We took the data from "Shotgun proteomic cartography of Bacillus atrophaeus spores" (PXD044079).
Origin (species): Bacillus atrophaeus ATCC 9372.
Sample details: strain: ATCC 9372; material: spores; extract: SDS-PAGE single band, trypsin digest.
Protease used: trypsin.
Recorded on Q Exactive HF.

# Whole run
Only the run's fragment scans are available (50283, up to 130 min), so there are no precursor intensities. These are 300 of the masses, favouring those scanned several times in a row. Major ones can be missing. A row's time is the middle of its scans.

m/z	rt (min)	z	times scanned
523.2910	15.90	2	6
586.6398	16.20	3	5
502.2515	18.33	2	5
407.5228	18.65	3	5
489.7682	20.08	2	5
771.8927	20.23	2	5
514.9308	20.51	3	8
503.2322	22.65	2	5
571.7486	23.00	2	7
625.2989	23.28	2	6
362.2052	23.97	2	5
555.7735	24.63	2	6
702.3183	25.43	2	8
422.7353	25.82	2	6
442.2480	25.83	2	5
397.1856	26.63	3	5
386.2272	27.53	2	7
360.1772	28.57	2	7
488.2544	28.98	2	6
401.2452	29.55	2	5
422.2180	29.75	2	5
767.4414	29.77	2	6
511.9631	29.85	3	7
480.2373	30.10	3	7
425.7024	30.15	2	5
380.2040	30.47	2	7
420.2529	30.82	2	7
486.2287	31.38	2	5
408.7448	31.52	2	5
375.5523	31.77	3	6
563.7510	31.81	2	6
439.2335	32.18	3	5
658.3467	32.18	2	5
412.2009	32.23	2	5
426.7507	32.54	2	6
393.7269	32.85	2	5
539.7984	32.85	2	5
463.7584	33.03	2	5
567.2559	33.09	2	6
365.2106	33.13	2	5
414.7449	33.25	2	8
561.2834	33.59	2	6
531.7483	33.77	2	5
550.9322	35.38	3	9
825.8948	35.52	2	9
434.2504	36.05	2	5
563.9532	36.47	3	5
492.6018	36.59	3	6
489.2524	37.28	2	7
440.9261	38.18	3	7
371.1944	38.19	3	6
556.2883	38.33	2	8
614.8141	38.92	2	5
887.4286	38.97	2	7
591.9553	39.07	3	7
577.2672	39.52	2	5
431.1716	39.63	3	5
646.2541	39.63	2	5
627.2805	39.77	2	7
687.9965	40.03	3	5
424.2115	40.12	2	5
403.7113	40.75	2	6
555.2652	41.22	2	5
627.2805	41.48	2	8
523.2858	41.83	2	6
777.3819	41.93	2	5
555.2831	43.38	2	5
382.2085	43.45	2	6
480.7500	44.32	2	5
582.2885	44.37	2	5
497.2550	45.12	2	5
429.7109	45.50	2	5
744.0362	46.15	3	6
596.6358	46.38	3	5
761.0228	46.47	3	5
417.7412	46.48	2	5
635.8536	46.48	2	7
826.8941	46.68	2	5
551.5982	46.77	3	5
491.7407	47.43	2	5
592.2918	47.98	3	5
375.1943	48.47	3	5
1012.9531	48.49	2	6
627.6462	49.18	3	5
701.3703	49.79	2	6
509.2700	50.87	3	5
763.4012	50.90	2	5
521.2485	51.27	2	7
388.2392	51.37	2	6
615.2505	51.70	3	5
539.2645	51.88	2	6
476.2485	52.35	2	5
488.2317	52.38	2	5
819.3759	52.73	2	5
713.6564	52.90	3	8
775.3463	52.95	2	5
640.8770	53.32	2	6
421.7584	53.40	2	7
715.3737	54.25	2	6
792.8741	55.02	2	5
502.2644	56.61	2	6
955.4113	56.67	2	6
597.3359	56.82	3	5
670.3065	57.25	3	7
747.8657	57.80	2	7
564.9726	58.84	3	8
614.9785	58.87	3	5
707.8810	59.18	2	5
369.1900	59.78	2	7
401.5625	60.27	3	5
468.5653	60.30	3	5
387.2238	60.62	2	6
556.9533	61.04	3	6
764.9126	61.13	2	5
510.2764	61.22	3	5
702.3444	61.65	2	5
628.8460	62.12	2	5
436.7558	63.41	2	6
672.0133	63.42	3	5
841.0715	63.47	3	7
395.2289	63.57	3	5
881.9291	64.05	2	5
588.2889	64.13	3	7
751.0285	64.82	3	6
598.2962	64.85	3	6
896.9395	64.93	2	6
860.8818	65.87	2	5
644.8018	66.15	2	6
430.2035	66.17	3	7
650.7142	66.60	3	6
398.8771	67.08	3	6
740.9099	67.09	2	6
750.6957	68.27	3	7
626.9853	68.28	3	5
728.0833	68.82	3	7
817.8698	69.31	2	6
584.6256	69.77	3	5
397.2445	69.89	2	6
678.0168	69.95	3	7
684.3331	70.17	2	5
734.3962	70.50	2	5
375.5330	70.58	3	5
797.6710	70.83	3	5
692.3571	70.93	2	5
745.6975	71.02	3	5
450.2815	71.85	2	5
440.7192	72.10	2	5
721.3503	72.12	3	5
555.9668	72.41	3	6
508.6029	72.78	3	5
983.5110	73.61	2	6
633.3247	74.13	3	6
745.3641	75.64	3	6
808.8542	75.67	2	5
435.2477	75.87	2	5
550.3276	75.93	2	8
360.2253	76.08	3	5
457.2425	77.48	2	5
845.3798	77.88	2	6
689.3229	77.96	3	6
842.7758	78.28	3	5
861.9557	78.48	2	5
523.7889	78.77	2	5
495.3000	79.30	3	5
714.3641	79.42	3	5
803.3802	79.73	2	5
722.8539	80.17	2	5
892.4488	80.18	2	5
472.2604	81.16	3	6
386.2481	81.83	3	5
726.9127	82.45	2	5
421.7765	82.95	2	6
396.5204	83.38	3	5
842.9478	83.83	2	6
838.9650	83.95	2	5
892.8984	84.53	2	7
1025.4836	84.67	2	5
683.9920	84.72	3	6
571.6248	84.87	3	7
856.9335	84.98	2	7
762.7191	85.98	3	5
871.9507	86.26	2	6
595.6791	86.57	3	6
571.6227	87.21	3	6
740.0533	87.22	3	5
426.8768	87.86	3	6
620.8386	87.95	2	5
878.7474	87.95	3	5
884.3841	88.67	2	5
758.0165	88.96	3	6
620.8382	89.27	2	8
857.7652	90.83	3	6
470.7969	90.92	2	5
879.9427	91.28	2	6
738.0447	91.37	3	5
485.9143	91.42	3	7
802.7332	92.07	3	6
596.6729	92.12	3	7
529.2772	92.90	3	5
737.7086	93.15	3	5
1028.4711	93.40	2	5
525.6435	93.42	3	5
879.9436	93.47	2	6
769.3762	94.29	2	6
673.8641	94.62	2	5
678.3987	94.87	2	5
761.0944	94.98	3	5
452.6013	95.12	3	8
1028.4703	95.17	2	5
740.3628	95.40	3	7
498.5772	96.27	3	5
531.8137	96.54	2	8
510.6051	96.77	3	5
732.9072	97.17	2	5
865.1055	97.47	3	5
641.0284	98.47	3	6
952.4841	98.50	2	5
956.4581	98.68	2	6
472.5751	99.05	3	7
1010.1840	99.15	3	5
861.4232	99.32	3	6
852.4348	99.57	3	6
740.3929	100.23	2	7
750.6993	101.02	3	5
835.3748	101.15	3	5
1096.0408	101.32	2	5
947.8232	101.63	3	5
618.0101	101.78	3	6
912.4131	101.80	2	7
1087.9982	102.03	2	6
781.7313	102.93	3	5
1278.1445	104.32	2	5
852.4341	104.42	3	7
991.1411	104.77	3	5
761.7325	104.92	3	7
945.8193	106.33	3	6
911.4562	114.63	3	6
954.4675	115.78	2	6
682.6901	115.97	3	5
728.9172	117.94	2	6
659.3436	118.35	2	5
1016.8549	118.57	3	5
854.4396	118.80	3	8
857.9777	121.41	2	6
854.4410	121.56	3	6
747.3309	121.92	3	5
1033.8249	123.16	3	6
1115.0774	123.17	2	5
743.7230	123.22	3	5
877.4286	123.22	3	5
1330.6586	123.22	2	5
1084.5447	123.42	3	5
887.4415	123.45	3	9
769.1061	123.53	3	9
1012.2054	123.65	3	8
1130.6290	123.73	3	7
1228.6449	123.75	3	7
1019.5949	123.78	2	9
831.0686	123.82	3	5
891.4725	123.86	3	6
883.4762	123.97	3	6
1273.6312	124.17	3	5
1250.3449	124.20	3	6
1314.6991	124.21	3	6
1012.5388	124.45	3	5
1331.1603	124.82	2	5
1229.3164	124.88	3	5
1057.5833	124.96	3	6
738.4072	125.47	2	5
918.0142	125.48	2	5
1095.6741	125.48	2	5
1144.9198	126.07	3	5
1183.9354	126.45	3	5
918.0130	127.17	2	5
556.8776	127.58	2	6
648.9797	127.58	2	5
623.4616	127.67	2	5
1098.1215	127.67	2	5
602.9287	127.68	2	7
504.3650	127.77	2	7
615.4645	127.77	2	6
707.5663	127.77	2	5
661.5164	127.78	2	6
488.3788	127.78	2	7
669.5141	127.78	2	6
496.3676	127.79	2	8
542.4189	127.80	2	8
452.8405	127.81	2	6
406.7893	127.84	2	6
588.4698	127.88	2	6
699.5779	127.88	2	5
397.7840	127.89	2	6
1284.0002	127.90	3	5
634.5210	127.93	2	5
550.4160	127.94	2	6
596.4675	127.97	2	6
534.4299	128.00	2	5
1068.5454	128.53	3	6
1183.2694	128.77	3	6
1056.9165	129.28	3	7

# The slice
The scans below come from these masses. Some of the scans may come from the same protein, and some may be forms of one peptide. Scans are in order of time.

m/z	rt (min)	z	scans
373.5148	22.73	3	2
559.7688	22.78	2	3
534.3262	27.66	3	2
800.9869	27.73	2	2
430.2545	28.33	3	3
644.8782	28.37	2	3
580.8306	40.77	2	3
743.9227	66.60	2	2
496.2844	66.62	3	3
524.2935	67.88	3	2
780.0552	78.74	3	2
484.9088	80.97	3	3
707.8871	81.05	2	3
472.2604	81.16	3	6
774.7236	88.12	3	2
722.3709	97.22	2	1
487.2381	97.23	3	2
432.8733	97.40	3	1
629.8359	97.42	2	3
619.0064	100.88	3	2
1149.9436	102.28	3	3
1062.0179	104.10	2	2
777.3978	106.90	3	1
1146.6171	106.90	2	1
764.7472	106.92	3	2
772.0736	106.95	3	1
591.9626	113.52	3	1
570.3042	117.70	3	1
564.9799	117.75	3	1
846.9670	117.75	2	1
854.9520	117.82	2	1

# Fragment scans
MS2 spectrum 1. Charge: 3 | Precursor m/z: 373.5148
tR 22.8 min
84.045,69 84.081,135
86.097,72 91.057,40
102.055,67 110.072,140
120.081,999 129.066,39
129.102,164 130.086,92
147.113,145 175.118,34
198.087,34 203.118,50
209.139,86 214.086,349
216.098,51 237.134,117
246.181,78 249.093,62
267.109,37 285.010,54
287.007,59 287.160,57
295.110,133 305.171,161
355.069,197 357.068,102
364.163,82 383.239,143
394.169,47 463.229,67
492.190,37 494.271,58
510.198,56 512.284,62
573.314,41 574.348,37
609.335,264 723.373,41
Annotation: 147.113: y1; 246.181: y2; 383.239: y3; 512.284: y4; 609.335: y5; 305.171: y5²⁺; 723.373: y6; 295.110: b2; 510.198: b4; 129.102: y1-H2O; 130.086: y1-NH3; 494.271: y4-H2O; 492.190: b4-H2O; 198.087: int TN-H2O; 209.139: int HV-CO; 216.098: int TN; 237.134: int HV; 267.109: int EH; 364.163: int PEH; 463.229: int PEHV; 84.045: imm. E-H2O; 84.081: imm. K-NH3; 102.055: imm. E; 110.072: imm. H; 120.081: imm. F
Possible peptides:
* FM(ox)TNPEHVK (confidence 99%)
From: DEAD-box ATP-dependent RNA helicase CshA (cshA, A0ABM5M4I0)

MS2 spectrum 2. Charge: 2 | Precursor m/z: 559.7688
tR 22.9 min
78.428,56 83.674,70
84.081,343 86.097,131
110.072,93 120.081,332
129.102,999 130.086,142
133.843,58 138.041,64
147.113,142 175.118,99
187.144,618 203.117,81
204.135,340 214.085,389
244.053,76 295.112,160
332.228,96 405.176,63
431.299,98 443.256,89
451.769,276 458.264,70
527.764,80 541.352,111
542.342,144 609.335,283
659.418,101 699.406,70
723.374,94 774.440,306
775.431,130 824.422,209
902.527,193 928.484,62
The same neutral mass as scan 1, at another charge and at about the same time. Shared peaks include scan 1's b2, y1, y5 and y6.
Annotation: 147.113: y1; 609.335: y5; 723.374: y6; 824.422: y7; 295.112: b2; 129.102: y1-H2O; 130.086: y1-NH3; 84.081: imm. K-NH3; 110.072: imm. H; 120.081: imm. F
Possible peptides:
* FM(ox)TNPEHVK (confidence 99%)
From: DEAD-box ATP-dependent RNA helicase CshA (cshA, A0ABM5M4I0)

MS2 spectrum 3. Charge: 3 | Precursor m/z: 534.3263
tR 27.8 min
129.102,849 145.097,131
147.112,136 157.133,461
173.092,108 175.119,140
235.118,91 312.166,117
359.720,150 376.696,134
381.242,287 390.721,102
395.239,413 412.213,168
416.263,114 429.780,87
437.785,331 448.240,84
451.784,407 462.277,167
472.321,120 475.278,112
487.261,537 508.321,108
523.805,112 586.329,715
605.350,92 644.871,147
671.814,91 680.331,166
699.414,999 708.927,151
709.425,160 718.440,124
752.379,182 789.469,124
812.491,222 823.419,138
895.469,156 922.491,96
Annotation: 175.119: y1; 487.261: y5; 586.329: y6; 699.414: y7; 812.491: y8; 475.278: y9²⁺; 523.805: y10²⁺; 644.871: y12²⁺; 708.927: y13²⁺; 789.469: b7; 395.239: b7²⁺; 451.784: b8²⁺; 508.321: b9²⁺; 312.166: y3-NH3; 157.133: a2; 235.118: int PH; 709.425: y13²⁺ 13C
Possible peptides:
* ALKKNPHIIVGTPGR (confidence 99%)
From: DEAD-box ATP-dependent RNA helicase CshA (cshA, A0ABM5M4I0)

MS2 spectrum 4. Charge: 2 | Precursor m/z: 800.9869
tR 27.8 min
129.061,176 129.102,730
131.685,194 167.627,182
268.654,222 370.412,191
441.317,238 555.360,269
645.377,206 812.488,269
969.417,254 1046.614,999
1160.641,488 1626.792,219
Annotation: 812.488: y8; 1046.614: y10; 1160.641: y11; 441.317: b4; 555.360: b5
Possible peptides:
* ALKKNPHIIVGTPGR (confidence 60%)
* none of these (confidence 40%)
From: DEAD-box ATP-dependent RNA helicase CshA (cshA, A0ABM5M4I0), if the peptide is right

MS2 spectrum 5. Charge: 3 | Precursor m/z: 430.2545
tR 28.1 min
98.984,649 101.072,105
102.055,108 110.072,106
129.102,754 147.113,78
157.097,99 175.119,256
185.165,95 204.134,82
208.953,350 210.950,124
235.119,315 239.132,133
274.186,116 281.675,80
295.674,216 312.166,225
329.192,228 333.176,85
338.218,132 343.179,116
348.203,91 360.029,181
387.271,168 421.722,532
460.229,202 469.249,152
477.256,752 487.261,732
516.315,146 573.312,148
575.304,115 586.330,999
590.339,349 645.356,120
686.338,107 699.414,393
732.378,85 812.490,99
Against scan 3, this peptide measures about 312.22 Da lighter. Shared peaks include scan 3's y1, y5, y6, y7 and y8. Moved by the same mass, divided by the ion's charge: that scan's b7 to 477.256 (b4 here), b7²⁺ to 239.132 (b4²⁺ here), b8²⁺ to 295.674 (b5²⁺ here).
Annotation: 175.119: y1; 329.192: y3; 487.261: y5; 586.330: y6; 699.414: y7; 812.490: y8; 477.256: b4; 239.132: b4²⁺; 590.339: b5; 295.674: b5²⁺; 312.166: y3-NH3; 469.249: y5-H2O; 460.229: b4-NH3; 573.312: b5-NH3; 129.102: int VG-CO; 157.097: int VG; 235.119: int PH; 348.203: int PHI; 110.072: imm. H
Possible peptides:
* KNPHIIVGTPGR (confidence 99%)
From: DEAD-box ATP-dependent RNA helicase CshA (cshA, A0ABM5M4I0)
Probably mixed in: QSEELVR (2+), giving 274.186: y2; 387.271: y3; 516.315: y4; 645.356: y5; 686.338: b6

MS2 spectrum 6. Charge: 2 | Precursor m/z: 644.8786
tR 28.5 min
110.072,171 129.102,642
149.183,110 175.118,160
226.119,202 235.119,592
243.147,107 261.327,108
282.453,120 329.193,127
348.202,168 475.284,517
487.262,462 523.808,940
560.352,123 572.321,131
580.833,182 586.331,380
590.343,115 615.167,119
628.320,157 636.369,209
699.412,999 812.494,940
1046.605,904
Same neutral mass as scan 5, at another charge and at about the same time. Shared peaks include that scan's b5, y1, y3, y5, y6, y7 and y8.
Annotation: 175.118: y1; 329.193: y3; 487.262: y5; 586.331: y6; 699.412: y7; 812.494: y8; 475.284: y9²⁺; 1046.605: y10; 523.808: y10²⁺; 580.833: y11²⁺; 243.147: b2; 590.343: b5; 226.119: b2-NH3; 572.321: b5-H2O; 636.369: precursor-NH3²⁺; 235.119: int PH; 348.202: int PHI; 560.352: int PHIIV; 110.072: imm. H
Possible peptides:
* KNPHIIVGTPGR (confidence 99%)
From: DEAD-box ATP-dependent RNA helicase CshA (cshA, A0ABM5M4I0)

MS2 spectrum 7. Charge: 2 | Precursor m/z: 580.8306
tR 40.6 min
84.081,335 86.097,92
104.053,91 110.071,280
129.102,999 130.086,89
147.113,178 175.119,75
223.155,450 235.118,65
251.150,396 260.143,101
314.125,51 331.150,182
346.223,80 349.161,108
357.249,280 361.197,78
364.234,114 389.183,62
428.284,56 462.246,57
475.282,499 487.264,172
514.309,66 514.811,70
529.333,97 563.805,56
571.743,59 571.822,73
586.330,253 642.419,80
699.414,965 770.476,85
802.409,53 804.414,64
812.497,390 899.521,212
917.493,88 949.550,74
Compared with scan 5, the neutral mass is about 128.10 Da lighter. Shared peaks include that scan's y1, y5, y6, y7 and y8. Moved by the same mass: scan 5's b4 to 349.161 (b3 here), b5 to 462.246 (b4 here).
Annotation: 175.119: y1; 487.264: y5; 586.330: y6; 699.414: y7; 812.497: y8; 949.550: y9; 475.282: y9²⁺; 349.161: b3; 462.246: b4; 331.150: b3-H2O; 571.822: precursor-H2O²⁺; 223.155: int HI-CO; 235.118: int PH; 251.150: int HI; 364.234: int HII; 86.097: imm. L/I; 110.071: imm. H
Possible peptides:
* NPHIIVGTPGR (confidence 99%)
From: DEAD-box ATP-dependent RNA helicase CshA (cshA, A0ABM5M4I0)

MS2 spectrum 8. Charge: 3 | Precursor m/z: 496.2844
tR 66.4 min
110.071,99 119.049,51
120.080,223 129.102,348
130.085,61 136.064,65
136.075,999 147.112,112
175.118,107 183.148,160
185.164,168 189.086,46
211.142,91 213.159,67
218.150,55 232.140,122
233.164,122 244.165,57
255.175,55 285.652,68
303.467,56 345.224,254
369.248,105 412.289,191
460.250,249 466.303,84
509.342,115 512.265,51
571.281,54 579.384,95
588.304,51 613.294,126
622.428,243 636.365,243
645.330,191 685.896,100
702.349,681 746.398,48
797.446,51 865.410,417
Annotation: 175.118: y1; 232.140: y2; 345.224: y3; 460.250: y4; 588.304: y5; 645.330: y6; 702.349: y7; 865.410: y8; 412.289: b4; 509.342: b5; 255.175: b5²⁺; 622.428: b6; 571.281: y5-NH3; 285.652: y5-H2O²⁺; 183.148: int LP-CO; 185.164: int VL-CO; 211.142: int LP; 213.159: int VL; 136.075: imm. Y
Possible peptides:
* AKVLPIYGGQDIGR (confidence 99%)
From: DEAD-box ATP-dependent RNA helicase CshA (cshA, A0ABM5M4I0)

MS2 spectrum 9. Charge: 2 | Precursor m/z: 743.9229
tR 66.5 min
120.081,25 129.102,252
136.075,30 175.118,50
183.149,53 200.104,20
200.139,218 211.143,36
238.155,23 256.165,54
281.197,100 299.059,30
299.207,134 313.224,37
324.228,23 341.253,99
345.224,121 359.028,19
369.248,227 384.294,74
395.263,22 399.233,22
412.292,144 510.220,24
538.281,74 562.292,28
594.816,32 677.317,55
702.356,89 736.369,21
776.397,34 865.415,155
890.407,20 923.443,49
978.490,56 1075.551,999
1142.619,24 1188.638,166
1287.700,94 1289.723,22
Same neutral mass as scan 8, at another charge and at about the same time. Recurring here: scan 8's b4, y1, y3, y7 and y8.
Annotation: 175.118: y1; 345.224: y3; 702.356: y7; 865.415: y8; 978.490: y9; 1075.551: y10; 538.281: y10²⁺; 1188.638: y11; 594.816: y11²⁺; 1287.700: y12; 200.139: b2; 299.207: b3; 412.292: b4; 1142.619: b11; 281.197: b3-H2O; 395.263: b4-NH3; 384.294: a4; 183.149: int LP-CO; 211.143: int LP; 324.228: int LPI; 341.253: int KVL; 136.075: imm. Y
Possible peptides:
* AKVLPIYGGQDIGR (confidence 99%)
From: DEAD-box ATP-dependent RNA helicase CshA (cshA, A0ABM5M4I0)

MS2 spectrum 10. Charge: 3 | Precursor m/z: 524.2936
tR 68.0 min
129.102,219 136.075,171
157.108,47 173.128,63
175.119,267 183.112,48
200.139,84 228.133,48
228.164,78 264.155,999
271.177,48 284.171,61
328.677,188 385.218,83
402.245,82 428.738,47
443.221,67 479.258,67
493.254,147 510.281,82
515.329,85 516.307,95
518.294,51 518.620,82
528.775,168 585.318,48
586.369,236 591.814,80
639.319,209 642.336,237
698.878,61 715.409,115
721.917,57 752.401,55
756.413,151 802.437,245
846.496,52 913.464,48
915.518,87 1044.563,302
Annotation: 175.119: y1; 402.245: y3; 515.329: y4; 586.369: y5; 715.409: y6; 802.437: y7; 915.518: y8; 1044.563: y9; 157.108: b2²⁺; 264.155: b4²⁺; 328.677: b5²⁺; 385.218: b6²⁺; 428.738: b7²⁺; 493.254: b8²⁺; 528.775: b9²⁺; 585.318: b10²⁺; 642.336: b11²⁺; 698.878: b12²⁺; 271.177: y2-NH3; 510.281: b4-NH3; 639.319: b5-NH3; 752.401: b6-NH3; 518.294: precursor-H2O³⁺; 518.620: precursor-NH3³⁺; 200.139: int LN-CO; 228.133: int LN
Possible peptides:
* RRVDELSEALNLR (confidence 99%)
From: DEAD-box ATP-dependent RNA helicase CshA (cshA, A0ABM5M4I0)

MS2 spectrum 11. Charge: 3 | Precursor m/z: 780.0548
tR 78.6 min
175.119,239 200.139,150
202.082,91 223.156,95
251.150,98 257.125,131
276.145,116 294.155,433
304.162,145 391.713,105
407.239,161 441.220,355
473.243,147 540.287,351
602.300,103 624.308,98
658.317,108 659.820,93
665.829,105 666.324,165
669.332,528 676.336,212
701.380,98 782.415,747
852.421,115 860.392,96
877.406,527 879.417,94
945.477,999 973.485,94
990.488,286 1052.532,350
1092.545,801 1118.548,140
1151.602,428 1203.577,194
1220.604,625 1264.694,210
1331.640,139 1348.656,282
Annotation: 175.119: y1; 304.162: y2; 441.220: y3; 540.287: y4; 669.332: y5; 782.415: y6; 391.713: y6²⁺; 945.477: y7; 473.243: y7²⁺; 1092.545: y8; 1220.604: y9; 1348.656: y10; 200.139: b2; 676.336: b6; 877.406: b8; 990.488: b9; 1118.548: b10; 1203.577: y9-NH3; 1331.640: y10-NH3; 665.829: y10-H2O²⁺; 666.324: y10-NH3²⁺; 658.317: b6-H2O; 202.082: int SN; 257.125: int QQ
Possible peptides:
* AKEM(ox)TVSNIQQFYLEVHER (confidence 99%)
From: DEAD-box ATP-dependent RNA helicase CshA (cshA, A0ABM5M4I0)
Probably mixed in: GVHIVTVNEYLASR (2+), giving 294.155: b3; 407.239: b4; 852.421: y7; 1052.532: y9; 1151.602: y10; 1264.694: y11

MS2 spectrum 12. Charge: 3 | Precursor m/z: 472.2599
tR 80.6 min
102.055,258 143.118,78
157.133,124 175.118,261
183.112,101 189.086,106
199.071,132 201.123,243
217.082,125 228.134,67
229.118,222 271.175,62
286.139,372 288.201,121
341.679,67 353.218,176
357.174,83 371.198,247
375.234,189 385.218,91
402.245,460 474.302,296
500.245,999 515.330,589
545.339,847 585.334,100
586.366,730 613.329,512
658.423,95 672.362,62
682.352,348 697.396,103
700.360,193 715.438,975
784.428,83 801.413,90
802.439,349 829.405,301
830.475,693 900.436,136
Against scan 10, this peptide measures about 156.10 Da lighter. Shared peaks include that scan's y1, y3, y4, y5 and y7.
Annotation: 175.118: y1; 288.201: y2; 402.245: y3; 515.330: y4; 586.366: y5; 802.439: y7; 500.245: b4; 613.329: b5; 700.360: b6; 829.405: b7; 900.436: b8; 271.175: y2-NH3; 385.218: y3-NH3; 697.396: y6-H2O; 784.428: y7-H2O; 682.352: b6-H2O; 341.679: b6-H2O²⁺; 585.334: a5; 672.362: a6; 801.413: a7; 183.112: int LS-H2O; 189.086: int SE-CO; 199.071: int SE-H2O; 201.123: int LS; 217.082: int SE; 228.134: int LN; 102.055: imm. E
Possible peptides:
* RVDELSEALNLR (confidence 99%)
From: DEAD-box ATP-dependent RNA helicase CshA (cshA, A0ABM5M4I0)

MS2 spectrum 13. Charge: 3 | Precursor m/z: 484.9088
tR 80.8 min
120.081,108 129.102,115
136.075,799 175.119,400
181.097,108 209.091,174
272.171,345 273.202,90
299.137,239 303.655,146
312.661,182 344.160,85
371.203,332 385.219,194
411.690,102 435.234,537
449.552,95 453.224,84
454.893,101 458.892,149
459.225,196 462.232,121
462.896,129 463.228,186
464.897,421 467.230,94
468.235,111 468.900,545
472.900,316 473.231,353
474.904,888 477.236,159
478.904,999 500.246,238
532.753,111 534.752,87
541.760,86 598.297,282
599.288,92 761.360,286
Annotation: -
Possible peptides: none found

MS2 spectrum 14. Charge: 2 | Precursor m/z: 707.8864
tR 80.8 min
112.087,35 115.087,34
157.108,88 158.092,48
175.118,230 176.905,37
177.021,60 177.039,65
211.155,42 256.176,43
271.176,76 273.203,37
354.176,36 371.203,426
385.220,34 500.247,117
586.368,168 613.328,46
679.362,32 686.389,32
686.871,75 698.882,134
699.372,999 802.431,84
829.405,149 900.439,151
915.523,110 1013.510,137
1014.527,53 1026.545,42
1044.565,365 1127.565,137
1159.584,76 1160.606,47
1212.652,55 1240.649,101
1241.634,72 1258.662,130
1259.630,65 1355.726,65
The same neutral mass as scan 12, at another charge and at about the same time. The peaks in common include that scan's b4, b5, b7, b8, y1, y5 and y7.
Annotation: 175.118: y1; 586.368: y5; 802.431: y7; 915.523: y8; 1044.565: y9; 1159.584: y10; 1258.662: y11; 256.176: b2; 371.203: b3; 500.247: b4; 613.328: b5; 829.405: b7; 900.439: b8; 1127.565: b10; 1240.649: b11; 157.108: y1-H2O; 158.092: y1-NH3; 271.176: y2-NH3; 385.220: y3-NH3; 1026.545: y9-H2O; 1241.634: y11-NH3; 354.176: b3-NH3; 1212.652: a11; 698.882: precursor-H2O²⁺; 699.372: precursor-NH3²⁺; 112.087: imm. R-NH3
Possible peptides:
* RVDELSEALNLR (confidence 99%)
From: DEAD-box ATP-dependent RNA helicase CshA (cshA, A0ABM5M4I0)

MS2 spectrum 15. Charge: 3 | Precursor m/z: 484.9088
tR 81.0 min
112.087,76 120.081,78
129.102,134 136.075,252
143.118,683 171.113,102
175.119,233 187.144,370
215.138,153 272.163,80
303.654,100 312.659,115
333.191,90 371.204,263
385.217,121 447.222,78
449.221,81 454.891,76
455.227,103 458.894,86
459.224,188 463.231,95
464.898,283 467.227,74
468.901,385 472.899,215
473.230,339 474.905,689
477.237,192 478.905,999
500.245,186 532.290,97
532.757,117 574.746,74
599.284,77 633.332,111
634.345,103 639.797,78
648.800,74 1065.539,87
Annotation: 175.119: y1; 477.237: y8²⁺; 599.284: y10²⁺; 648.800: y11²⁺; 371.204: b3; 500.245: b4; 639.797: b11²⁺; 385.217: y3-NH3; 532.757: y9-H2O²⁺; 120.081: b2-NH3²⁺; 574.746: b10-NH3²⁺; 478.905: precursor-H2O³⁺; 112.087: imm. R-NH3
Possible peptides:
* RVDELSEALNLR, carrying a calcium ion in place of two protons (+37.947 Da) at an undetermined site (confidence 35%)
* none of these (confidence 65%)
From: DEAD-box ATP-dependent RNA helicase CshA (cshA, A0ABM5M4I0), if the peptide is right

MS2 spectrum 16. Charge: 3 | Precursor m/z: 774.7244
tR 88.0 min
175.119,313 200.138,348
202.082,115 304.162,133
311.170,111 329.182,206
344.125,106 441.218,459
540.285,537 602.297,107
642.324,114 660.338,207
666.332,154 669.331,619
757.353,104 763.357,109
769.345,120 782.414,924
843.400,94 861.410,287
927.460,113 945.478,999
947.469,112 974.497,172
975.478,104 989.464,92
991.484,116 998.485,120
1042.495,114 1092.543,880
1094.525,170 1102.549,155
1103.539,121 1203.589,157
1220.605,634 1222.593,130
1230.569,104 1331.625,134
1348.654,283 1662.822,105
Compared with scan 11, this peptide measures about 15.99 Da lighter. Recurring here: that scan's y3, y4, y5, y6, y7, y8, y9 and y10. Shifted by that mass: scan 11's b6 to 660.338, b8 to 861.410, b9 to 974.497, b10 to 1102.549.
Annotation: 175.119: y1; 304.162: y2; 441.218: y3; 540.285: y4; 669.331: y5; 782.414: y6; 945.478: y7; 1092.543: y8; 1220.605: y9; 1348.654: y10; 1662.822: y13; 200.138: b2; 329.182: b3; 660.338: b6; 861.410: b8; 974.497: b9; 1102.549: b10; 927.460: y7-H2O; 602.297: y9-NH3²⁺; 1331.625: y10-NH3; 311.170: b3-H2O; 642.324: b6-H2O; 843.400: b8-H2O; 202.082: int SN
Possible peptides:
* AKEMTVSNIQQFYLEVHER (confidence 99%)
From: DEAD-box ATP-dependent RNA helicase CshA (cshA, A0ABM5M4I0)

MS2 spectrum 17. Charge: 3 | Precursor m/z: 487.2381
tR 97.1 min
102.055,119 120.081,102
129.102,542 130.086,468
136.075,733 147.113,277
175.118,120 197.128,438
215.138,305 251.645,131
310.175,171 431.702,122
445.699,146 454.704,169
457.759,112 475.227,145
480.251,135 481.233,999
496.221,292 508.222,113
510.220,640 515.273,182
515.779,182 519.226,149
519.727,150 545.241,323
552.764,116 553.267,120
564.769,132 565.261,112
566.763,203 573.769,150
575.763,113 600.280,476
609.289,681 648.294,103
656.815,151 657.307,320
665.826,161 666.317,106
Annotation: 147.113: y1; 310.175: y2; 573.769: y9²⁺; 609.289: y10²⁺; 665.826: y11²⁺; 129.102: y1-H2O; 130.086: y1-NH3; 508.222: y8-H2O²⁺; 564.769: y9-H2O²⁺; 565.261: y9-NH3²⁺; 600.280: y10-H2O²⁺; 102.055: a1; 215.138: a2; 481.233: precursor-H2O³⁺; 136.075: imm. Y
Possible peptides:
* ELAIQVSEELYK and a calcium ion in place of two protons (+37.947 Da), position not fixed by the fragments (confidence 35%)
* none of these (confidence 65%)
From: DEAD-box ATP-dependent RNA helicase CshA (cshA, A0ABM5M4I0), if the peptide is right

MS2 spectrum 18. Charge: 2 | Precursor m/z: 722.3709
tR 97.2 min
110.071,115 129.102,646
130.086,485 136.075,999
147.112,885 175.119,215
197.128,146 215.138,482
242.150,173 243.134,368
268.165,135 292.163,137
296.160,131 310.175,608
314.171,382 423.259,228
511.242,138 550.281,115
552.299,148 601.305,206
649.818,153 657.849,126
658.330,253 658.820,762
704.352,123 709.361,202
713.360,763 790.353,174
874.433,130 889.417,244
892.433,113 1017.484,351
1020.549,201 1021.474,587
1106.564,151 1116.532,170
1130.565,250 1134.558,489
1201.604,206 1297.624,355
Annotation: 147.112: y1; 310.175: y2; 423.259: y3; 552.299: y4; 790.353: y6; 889.417: y7; 1017.484: y8; 1130.565: y9; 1201.604: y10; 601.305: y10²⁺; 657.849: y11²⁺; 243.134: b2; 314.171: b3; 892.433: b8; 1021.474: b9; 1134.558: b10; 1297.624: b11; 129.102: y1-H2O; 130.086: y1-NH3; 292.163: y2-H2O; 296.160: b3-H2O; 874.433: b8-H2O; 215.138: a2; 1106.564: a10; 713.360: precursor-H2O²⁺; 242.150: int IQ; 136.075: imm. Y
Possible peptides:
* ELAIQVSEELYK with a sodium ion in place of a proton (+21.982 Da) (unlocalised) (confidence 90%)
From: DEAD-box ATP-dependent RNA helicase CshA (cshA, A0ABM5M4I0)

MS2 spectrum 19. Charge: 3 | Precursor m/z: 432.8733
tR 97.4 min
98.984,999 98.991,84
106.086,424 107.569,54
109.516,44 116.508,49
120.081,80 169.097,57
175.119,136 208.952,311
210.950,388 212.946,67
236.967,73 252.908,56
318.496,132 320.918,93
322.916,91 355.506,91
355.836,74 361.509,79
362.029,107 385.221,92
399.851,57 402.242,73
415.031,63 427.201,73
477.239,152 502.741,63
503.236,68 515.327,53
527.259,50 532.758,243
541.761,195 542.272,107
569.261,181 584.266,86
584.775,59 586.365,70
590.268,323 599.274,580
Relative to scan 12, the neutral mass is about 118.16 Da lighter. The peaks in common include scan 12's y1, y3, y4 and y5.
Annotation: 175.119: y1; 402.242: y3; 515.327: y4; 586.365: y5; 477.239: y8²⁺; 318.496: y8³⁺; 541.761: y9²⁺; 361.509: y9³⁺; 599.274: y10²⁺; 399.851: y10³⁺; 385.221: y3-NH3; 532.758: y9-H2O²⁺; 590.268: y10-H2O²⁺; 427.201: precursor-NH3³⁺
Possible peptides:
* VDELSEALNLR + a calcium ion in place of two protons (+37.947 Da) (site open) (confidence 90%)
From: DEAD-box ATP-dependent RNA helicase CshA (cshA, A0ABM5M4I0)

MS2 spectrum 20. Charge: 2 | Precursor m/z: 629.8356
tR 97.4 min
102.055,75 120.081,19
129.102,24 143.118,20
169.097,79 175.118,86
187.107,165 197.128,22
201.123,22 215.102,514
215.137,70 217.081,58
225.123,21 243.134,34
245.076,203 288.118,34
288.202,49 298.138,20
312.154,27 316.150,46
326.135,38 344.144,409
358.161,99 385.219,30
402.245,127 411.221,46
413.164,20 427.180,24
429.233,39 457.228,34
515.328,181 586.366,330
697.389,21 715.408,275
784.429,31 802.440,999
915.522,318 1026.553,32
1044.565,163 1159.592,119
Relative to scan 19, the neutral mass is about 37.94 Da lighter. Recurring here: that scan's y1, y3, y4 and y5.
Annotation: 175.118: y1; 288.202: y2; 402.245: y3; 515.328: y4; 586.366: y5; 715.408: y6; 802.440: y7; 915.522: y8; 1044.565: y9; 1159.592: y10; 215.102: b2; 344.144: b3; 457.228: b4; 385.219: y3-NH3; 784.429: y7-H2O; 1026.553: y9-H2O; 326.135: b3-H2O; 187.107: a2; 316.150: a3; 429.233: a4; 201.123: int LS; 215.137: int EL-CO; 217.081: int SE; 225.123: int EL-H2O; 243.134: int EL; 245.076: int DE; 288.118: int SEA; 358.161: int DEL; 102.055: imm. E
Possible peptides:
* VDELSEALNLR (confidence 99%)
From: DEAD-box ATP-dependent RNA helicase CshA (cshA, A0ABM5M4I0)

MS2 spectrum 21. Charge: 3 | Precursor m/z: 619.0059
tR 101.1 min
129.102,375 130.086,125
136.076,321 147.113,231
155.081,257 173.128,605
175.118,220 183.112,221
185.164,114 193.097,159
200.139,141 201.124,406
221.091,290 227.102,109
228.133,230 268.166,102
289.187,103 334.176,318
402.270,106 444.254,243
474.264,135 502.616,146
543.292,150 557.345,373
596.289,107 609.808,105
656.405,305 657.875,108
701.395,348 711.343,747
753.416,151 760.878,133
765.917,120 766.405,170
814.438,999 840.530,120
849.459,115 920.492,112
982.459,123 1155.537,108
Annotation: -
Possible peptides: unidentified

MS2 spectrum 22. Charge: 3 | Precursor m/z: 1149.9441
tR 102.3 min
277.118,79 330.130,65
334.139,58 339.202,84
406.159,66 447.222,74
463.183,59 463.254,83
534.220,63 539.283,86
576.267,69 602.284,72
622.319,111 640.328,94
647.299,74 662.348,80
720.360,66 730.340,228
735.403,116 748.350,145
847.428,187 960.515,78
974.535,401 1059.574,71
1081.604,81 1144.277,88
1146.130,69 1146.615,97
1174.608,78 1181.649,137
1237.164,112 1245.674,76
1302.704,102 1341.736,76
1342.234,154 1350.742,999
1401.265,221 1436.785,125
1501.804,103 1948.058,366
Annotation: 463.254: y5; 662.348: y7; 847.428: y9; 960.515: y10; 1059.574: y11; 1174.608: y12; 1302.704: y13; 1948.058: y19; 974.535: y19²⁺; 1081.604: y21²⁺; 1146.130: y22²⁺; 1181.649: y23²⁺; 1245.674: y24²⁺; 1350.742: y26²⁺; 1401.265: y27²⁺; 1436.785: y28²⁺; 447.222: b4; 576.267: b5; 647.299: b6; 748.350: b7; 1237.164: y24-NH3²⁺; 1341.736: y26-H2O²⁺; 1342.234: y26-NH3²⁺; 730.340: b7-H2O; 720.360: a7; 1144.277: precursor-NH3³⁺; 277.118: int FE; 330.130: int EEA; 334.139: int GFE; 339.202: int PIQ; 406.159: int FEE; 463.183: int GFEE; 539.283: int PIQAE; 640.328: int PIQAET
Possible peptides:
* LGFEEATPIQAETIPLGLQHKDVIGQAQTGTGK (confidence 99%)
From: DEAD-box ATP-dependent RNA helicase CshA (cshA, A0ABM5M4I0)

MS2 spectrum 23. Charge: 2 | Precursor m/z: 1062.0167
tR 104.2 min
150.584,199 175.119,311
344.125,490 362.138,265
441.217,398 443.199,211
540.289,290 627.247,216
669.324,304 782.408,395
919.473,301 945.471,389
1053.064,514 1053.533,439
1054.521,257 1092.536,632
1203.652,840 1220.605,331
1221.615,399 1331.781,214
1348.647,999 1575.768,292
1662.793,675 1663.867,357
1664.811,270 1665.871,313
Compared with scan 16, the neutral mass is about 199.13 Da lighter. Shared peaks include scan 16's y4, y5, y6, y7, y8, y9, y10 and y13.
Annotation: 175.119: y1; 441.217: y3; 540.289: y4; 669.324: y5; 782.408: y6; 945.471: y7; 1092.536: y8; 1220.605: y9; 1348.647: y10; 1575.768: y12; 1662.793: y13; 362.138: b3; 344.125: b3-H2O; 443.199: b4-H2O; 1664.811: b14-H2O; 1221.615: y9 13C
Possible peptides:
* EMTVSNIQQFYLEVHER (confidence 99%)
From: DEAD-box ATP-dependent RNA helicase CshA (cshA, A0ABM5M4I0)

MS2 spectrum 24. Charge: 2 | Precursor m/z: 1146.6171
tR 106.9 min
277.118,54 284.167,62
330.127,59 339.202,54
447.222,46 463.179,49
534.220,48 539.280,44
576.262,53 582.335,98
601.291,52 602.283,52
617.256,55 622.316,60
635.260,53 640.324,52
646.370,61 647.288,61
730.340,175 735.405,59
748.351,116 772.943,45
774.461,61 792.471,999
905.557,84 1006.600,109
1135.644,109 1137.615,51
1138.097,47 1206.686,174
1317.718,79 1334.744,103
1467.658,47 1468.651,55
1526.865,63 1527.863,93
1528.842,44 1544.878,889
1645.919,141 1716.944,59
Against scan 22, the neutral mass is about 1155.59 Da lighter. Shared peaks include scan 22's b4, b5 and b7. Shifted by that mass, divided by the ion's charge: scan 22's y19 to 792.471 (y7 here), y26²⁺ to 772.943 (y14²⁺ here).
Annotation: 284.167: y2; 582.335: y5; 792.471: y7; 905.557: y8; 1006.600: y9; 1135.644: y10; 1206.686: y11; 1334.744: y12; 1544.878: y14; 772.943: y14²⁺; 1645.919: y15; 1716.944: y16; 447.222: b4; 576.262: b5; 748.351: b7; 1317.718: y12-NH3; 1526.865: y14-H2O; 1527.863: y14-NH3; 730.340: b7-H2O; 1137.615: precursor-H2O²⁺; 1138.097: precursor-NH3²⁺; 277.118: int FE; 330.127: int EEA; 339.202: int PIQ; 463.179: int GFEE; 539.280: int PIQAE; 640.324: int PIQAET; 646.370: int PLGLQH
Possible peptides:
* LGFEEATPIQAETIPLGLQHK (confidence 99%)
From: DEAD-box ATP-dependent RNA helicase CshA (cshA, A0ABM5M4I0)

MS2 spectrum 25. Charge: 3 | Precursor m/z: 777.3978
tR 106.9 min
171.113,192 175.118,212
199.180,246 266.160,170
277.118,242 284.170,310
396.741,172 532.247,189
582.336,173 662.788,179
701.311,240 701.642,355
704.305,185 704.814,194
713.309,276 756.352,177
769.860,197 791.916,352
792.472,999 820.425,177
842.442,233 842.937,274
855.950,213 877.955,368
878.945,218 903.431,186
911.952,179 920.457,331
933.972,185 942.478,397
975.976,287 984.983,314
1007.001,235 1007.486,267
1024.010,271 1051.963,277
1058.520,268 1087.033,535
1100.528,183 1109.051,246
Against scan 24, the neutral mass is about 37.95 Da heavier. Recurring here: that scan's y2, y5 and y7. Moved by the same mass, divided by the ion's charge: scan 24's y14²⁺ to 791.916.
Annotation: 284.170: y2; 582.336: y5; 792.472: y7; 396.741: y7²⁺; 791.916: y14²⁺; 842.442: y15²⁺; 877.955: y16²⁺; 942.478: y17²⁺; 1007.001: y18²⁺; 1109.051: y20²⁺; 171.113: b2; 266.160: y2-H2O; 933.972: y17-NH3²⁺; 1100.528: y20-NH3²⁺; 842.937: y15²⁺ 13C
Possible peptides:
* LGFEEATPIQAETIPLGLQHK and a potassium ion in place of a proton (+37.956 Da), position not fixed by the fragments (confidence 90%)
From: DEAD-box ATP-dependent RNA helicase CshA (cshA, A0ABM5M4I0)

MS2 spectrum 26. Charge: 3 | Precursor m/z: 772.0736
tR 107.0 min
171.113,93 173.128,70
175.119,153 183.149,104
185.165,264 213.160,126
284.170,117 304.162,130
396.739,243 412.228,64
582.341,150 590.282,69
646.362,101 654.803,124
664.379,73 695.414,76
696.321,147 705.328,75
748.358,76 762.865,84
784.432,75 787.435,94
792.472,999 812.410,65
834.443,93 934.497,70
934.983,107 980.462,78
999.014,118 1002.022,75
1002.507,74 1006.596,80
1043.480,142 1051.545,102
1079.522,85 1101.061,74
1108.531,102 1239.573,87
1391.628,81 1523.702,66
Annotation: -
Possible peptides: unidentified

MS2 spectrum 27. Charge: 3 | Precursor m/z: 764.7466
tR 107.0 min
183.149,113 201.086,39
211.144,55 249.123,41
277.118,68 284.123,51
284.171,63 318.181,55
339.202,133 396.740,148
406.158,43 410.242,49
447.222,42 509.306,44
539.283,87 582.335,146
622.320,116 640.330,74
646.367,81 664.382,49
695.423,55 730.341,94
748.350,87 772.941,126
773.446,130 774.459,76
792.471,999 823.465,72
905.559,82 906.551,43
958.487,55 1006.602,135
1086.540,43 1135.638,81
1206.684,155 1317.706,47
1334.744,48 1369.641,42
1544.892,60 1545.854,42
Same neutral mass as scan 24, in a different charge state and at about the same time. Shared peaks include scan 24's y7, y8, y9, y10, y11, y12, y14 and y14²⁺.
Annotation: 284.171: y2; 582.335: y5; 695.423: y6; 792.471: y7; 396.740: y7²⁺; 905.559: y8; 1006.602: y9; 1135.638: y10; 1206.684: y11; 1334.744: y12; 1544.892: y14; 772.941: y14²⁺; 823.465: y15²⁺; 318.181: b3; 447.222: b4; 748.350: b7; 958.487: b9; 1086.540: b10; 1317.706: y12-NH3; 730.341: b7-H2O; 183.149: int PI-CO; 201.086: int EA; 211.144: int PI; 249.123: int FE-CO; 277.118: int FE; 339.202: int PIQ; 406.158: int FEE; 410.242: int PIQA; 509.306: int PLGLQ; 539.283: int PIQAE; 640.330: int PIQAET; 646.367: int PLGLQH; 773.446: y14²⁺ 13C
Possible peptides:
* LGFEEATPIQAETIPLGLQHK (confidence 99%)
From: DEAD-box ATP-dependent RNA helicase CshA (cshA, A0ABM5M4I0)

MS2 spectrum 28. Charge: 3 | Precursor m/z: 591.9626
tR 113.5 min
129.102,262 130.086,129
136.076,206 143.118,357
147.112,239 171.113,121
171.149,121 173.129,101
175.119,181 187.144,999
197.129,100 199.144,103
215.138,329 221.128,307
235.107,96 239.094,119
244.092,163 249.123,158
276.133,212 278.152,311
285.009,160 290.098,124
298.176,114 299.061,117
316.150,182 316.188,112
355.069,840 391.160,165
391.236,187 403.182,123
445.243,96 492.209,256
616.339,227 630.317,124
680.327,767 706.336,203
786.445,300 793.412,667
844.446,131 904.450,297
Annotation: 147.112: y1; 278.152: y2; 391.236: y3; 680.327: y6; 793.412: y7; 215.138: b2; 316.188: b3; 706.336: b6; 129.102: y1-H2O; 130.086: y1-NH3; 904.450: y8-NH3; 197.129: b2-H2O; 298.176: b3-H2O; 445.243: b4-H2O; 187.144: a2; 221.128: int TF-CO; 244.092: int QD; 249.123: int TF; 276.133: int FQ; 290.098: int SSD; 316.150: int SDL; 391.160: int FQD; 403.182: int LSSD; 492.209: int TFQD
Possible peptides:
* TITFQDFQLSSDLMK (confidence 99%)
From: DEAD-box ATP-dependent RNA helicase CshA (cshA, A0ABM5M4I0)

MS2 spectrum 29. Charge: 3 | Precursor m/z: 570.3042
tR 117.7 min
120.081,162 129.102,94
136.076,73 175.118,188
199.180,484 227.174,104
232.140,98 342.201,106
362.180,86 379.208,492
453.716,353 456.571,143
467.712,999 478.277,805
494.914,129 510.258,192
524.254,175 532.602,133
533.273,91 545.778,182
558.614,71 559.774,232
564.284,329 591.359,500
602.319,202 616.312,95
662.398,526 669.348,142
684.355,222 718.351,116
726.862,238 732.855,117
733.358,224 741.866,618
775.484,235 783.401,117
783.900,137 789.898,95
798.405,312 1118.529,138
Annotation: 175.118: y1; 232.140: y2; 379.208: y3; 478.277: y4; 591.359: y5; 662.398: y6; 775.484: y7; 684.355: y12²⁺; 456.571: y12³⁺; 741.866: y13²⁺; 494.914: y13³⁺; 798.405: y14²⁺; 227.174: b2; 342.201: b3; 1118.529: b10; 362.180: y3-NH3; 732.855: y13-H2O²⁺; 733.358: y13-NH3²⁺; 789.898: y14-NH3²⁺; 199.180: a2; 120.081: imm. F
Possible peptides:
* LLDIQSPELAIVFGR and a calcium ion in place of two protons (+37.947 Da), position not fixed by the fragments (confidence 90%)
From: DEAD-box ATP-dependent RNA helicase CshA (cshA, A0ABM5M4I0)

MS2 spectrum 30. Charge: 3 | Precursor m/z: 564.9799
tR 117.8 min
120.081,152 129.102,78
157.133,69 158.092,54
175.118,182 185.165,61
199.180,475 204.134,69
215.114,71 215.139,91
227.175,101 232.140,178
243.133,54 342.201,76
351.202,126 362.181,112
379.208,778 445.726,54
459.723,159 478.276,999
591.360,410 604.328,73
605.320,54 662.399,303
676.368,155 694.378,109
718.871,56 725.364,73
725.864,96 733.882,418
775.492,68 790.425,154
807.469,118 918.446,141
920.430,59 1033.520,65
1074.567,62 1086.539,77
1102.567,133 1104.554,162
Relative to scan 29, the neutral mass is about 15.97 Da lighter. The peaks in common include that scan's b2, b3, y1, y2, y3, y4, y5 and y6. Shifted by that mass, divided by the ion's charge: that scan's b10 to 1102.567, y12²⁺ to 676.368, y13²⁺ to 733.882, y14²⁺ to 790.425.
Annotation: 175.118: y1; 232.140: y2; 379.208: y3; 478.276: y4; 591.360: y5; 662.399: y6; 676.368: y12²⁺; 733.882: y13²⁺; 790.425: y14²⁺; 227.175: b2; 342.201: b3; 918.446: b8; 1102.567: b10; 158.092: y1-NH3; 215.114: y2-NH3; 362.181: y3-NH3; 725.364: y13-NH3²⁺; 199.180: a2; 120.081: imm. F; 725.864: y13-NH3²⁺ 13C
Possible peptides:
* LLDIQSPELAIVFGR plus a sodium ion in place of a proton (+21.982 Da), site not determined (confidence 90%)
From: DEAD-box ATP-dependent RNA helicase CshA (cshA, A0ABM5M4I0)

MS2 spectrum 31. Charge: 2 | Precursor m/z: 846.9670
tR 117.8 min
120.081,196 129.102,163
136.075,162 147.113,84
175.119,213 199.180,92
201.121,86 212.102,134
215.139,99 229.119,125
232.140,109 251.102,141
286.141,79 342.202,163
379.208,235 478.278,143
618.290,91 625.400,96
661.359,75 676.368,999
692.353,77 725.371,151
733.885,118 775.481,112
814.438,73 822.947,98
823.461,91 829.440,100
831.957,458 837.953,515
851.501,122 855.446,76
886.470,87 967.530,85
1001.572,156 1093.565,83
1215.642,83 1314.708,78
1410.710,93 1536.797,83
Annotation: -
Possible peptides: not identified

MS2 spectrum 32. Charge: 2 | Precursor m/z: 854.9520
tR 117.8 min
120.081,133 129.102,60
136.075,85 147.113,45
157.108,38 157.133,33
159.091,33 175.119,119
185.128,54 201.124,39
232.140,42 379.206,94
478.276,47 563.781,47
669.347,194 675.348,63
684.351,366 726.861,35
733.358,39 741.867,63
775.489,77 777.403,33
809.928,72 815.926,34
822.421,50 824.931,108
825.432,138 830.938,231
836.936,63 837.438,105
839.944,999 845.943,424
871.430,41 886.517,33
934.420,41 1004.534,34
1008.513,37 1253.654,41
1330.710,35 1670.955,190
Annotation: -
Possible peptides: unassigned

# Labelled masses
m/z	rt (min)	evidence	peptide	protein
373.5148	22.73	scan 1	FM(ox)TNPEHVK	cshA
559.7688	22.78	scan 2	FM(ox)TNPEHVK	cshA
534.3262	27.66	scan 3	ALKKNPHIIVGTPGR	cshA
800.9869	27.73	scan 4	ALKKNPHIIVGTPGR (uncertain)	cshA, if the peptide is right
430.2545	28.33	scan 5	KNPHIIVGTPGR	cshA
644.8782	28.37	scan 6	KNPHIIVGTPGR	cshA
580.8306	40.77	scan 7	NPHIIVGTPGR	cshA
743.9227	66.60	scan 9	AKVLPIYGGQDIGR	cshA
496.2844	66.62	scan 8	AKVLPIYGGQDIGR	cshA
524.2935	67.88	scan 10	RRVDELSEALNLR	cshA
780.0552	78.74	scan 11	AKEM(ox)TVSNIQQFYLEVHER	cshA
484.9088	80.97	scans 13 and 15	RVDELSEALNLR and a calcium ion in place of two protons (+37.947 Da), position not fixed by the fragments (only a guess)	cshA, if the peptide is right
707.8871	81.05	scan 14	RVDELSEALNLR	cshA
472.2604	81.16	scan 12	RVDELSEALNLR	cshA
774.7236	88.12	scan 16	AKEMTVSNIQQFYLEVHER	cshA
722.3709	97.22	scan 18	ELAIQVSEELYK and a sodium ion in place of a proton (+21.982 Da), position not fixed by the fragments	cshA
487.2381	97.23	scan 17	ELAIQVSEELYK + a calcium ion in place of two protons (+37.947 Da) (site open) (only a guess)	cshA, if the peptide is right
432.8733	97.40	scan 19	VDELSEALNLR + a calcium ion in place of two protons (+37.947 Da) (site open)	cshA
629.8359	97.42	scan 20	VDELSEALNLR	cshA
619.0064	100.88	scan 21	unknown	-
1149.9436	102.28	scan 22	LGFEEATPIQAETIPLGLQHKDVIGQAQTGTGK	cshA
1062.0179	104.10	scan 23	EMTVSNIQQFYLEVHER	cshA
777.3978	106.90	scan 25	LGFEEATPIQAETIPLGLQHK with a potassium ion in place of a proton (+37.956 Da) (unlocalised)	cshA
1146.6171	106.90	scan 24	LGFEEATPIQAETIPLGLQHK	cshA
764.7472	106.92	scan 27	LGFEEATPIQAETIPLGLQHK	cshA
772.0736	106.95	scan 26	unknown	-
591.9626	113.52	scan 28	TITFQDFQLSSDLMK	cshA
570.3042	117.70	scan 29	LLDIQSPELAIVFGR and a calcium ion in place of two protons (+37.947 Da), position not fixed by the fragments	cshA
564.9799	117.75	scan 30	LLDIQSPELAIVFGR with a sodium ion in place of a proton (+21.982 Da); the site is not settled	cshA
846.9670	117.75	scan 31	unknown	-
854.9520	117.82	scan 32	unknown	-

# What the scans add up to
- Scans 1, 2, 3, 5, 6, 7, 8, 9, 10, 11, 12, 14, 16, 18, 19, 20, 22, 23, 24, 25, 27, 28, 29 and 30: 15 peptides of DEAD-box ATP-dependent RNA helicase CshA (cshA, A0ABM5M4I0). These scans cover residues 2-16, 21-53, 82-93, 100-113, 117-131, 197-205, 208-226, 235-249 and 252-264 of its 497 residues. Scans 4, 15 and 17 may belong here too.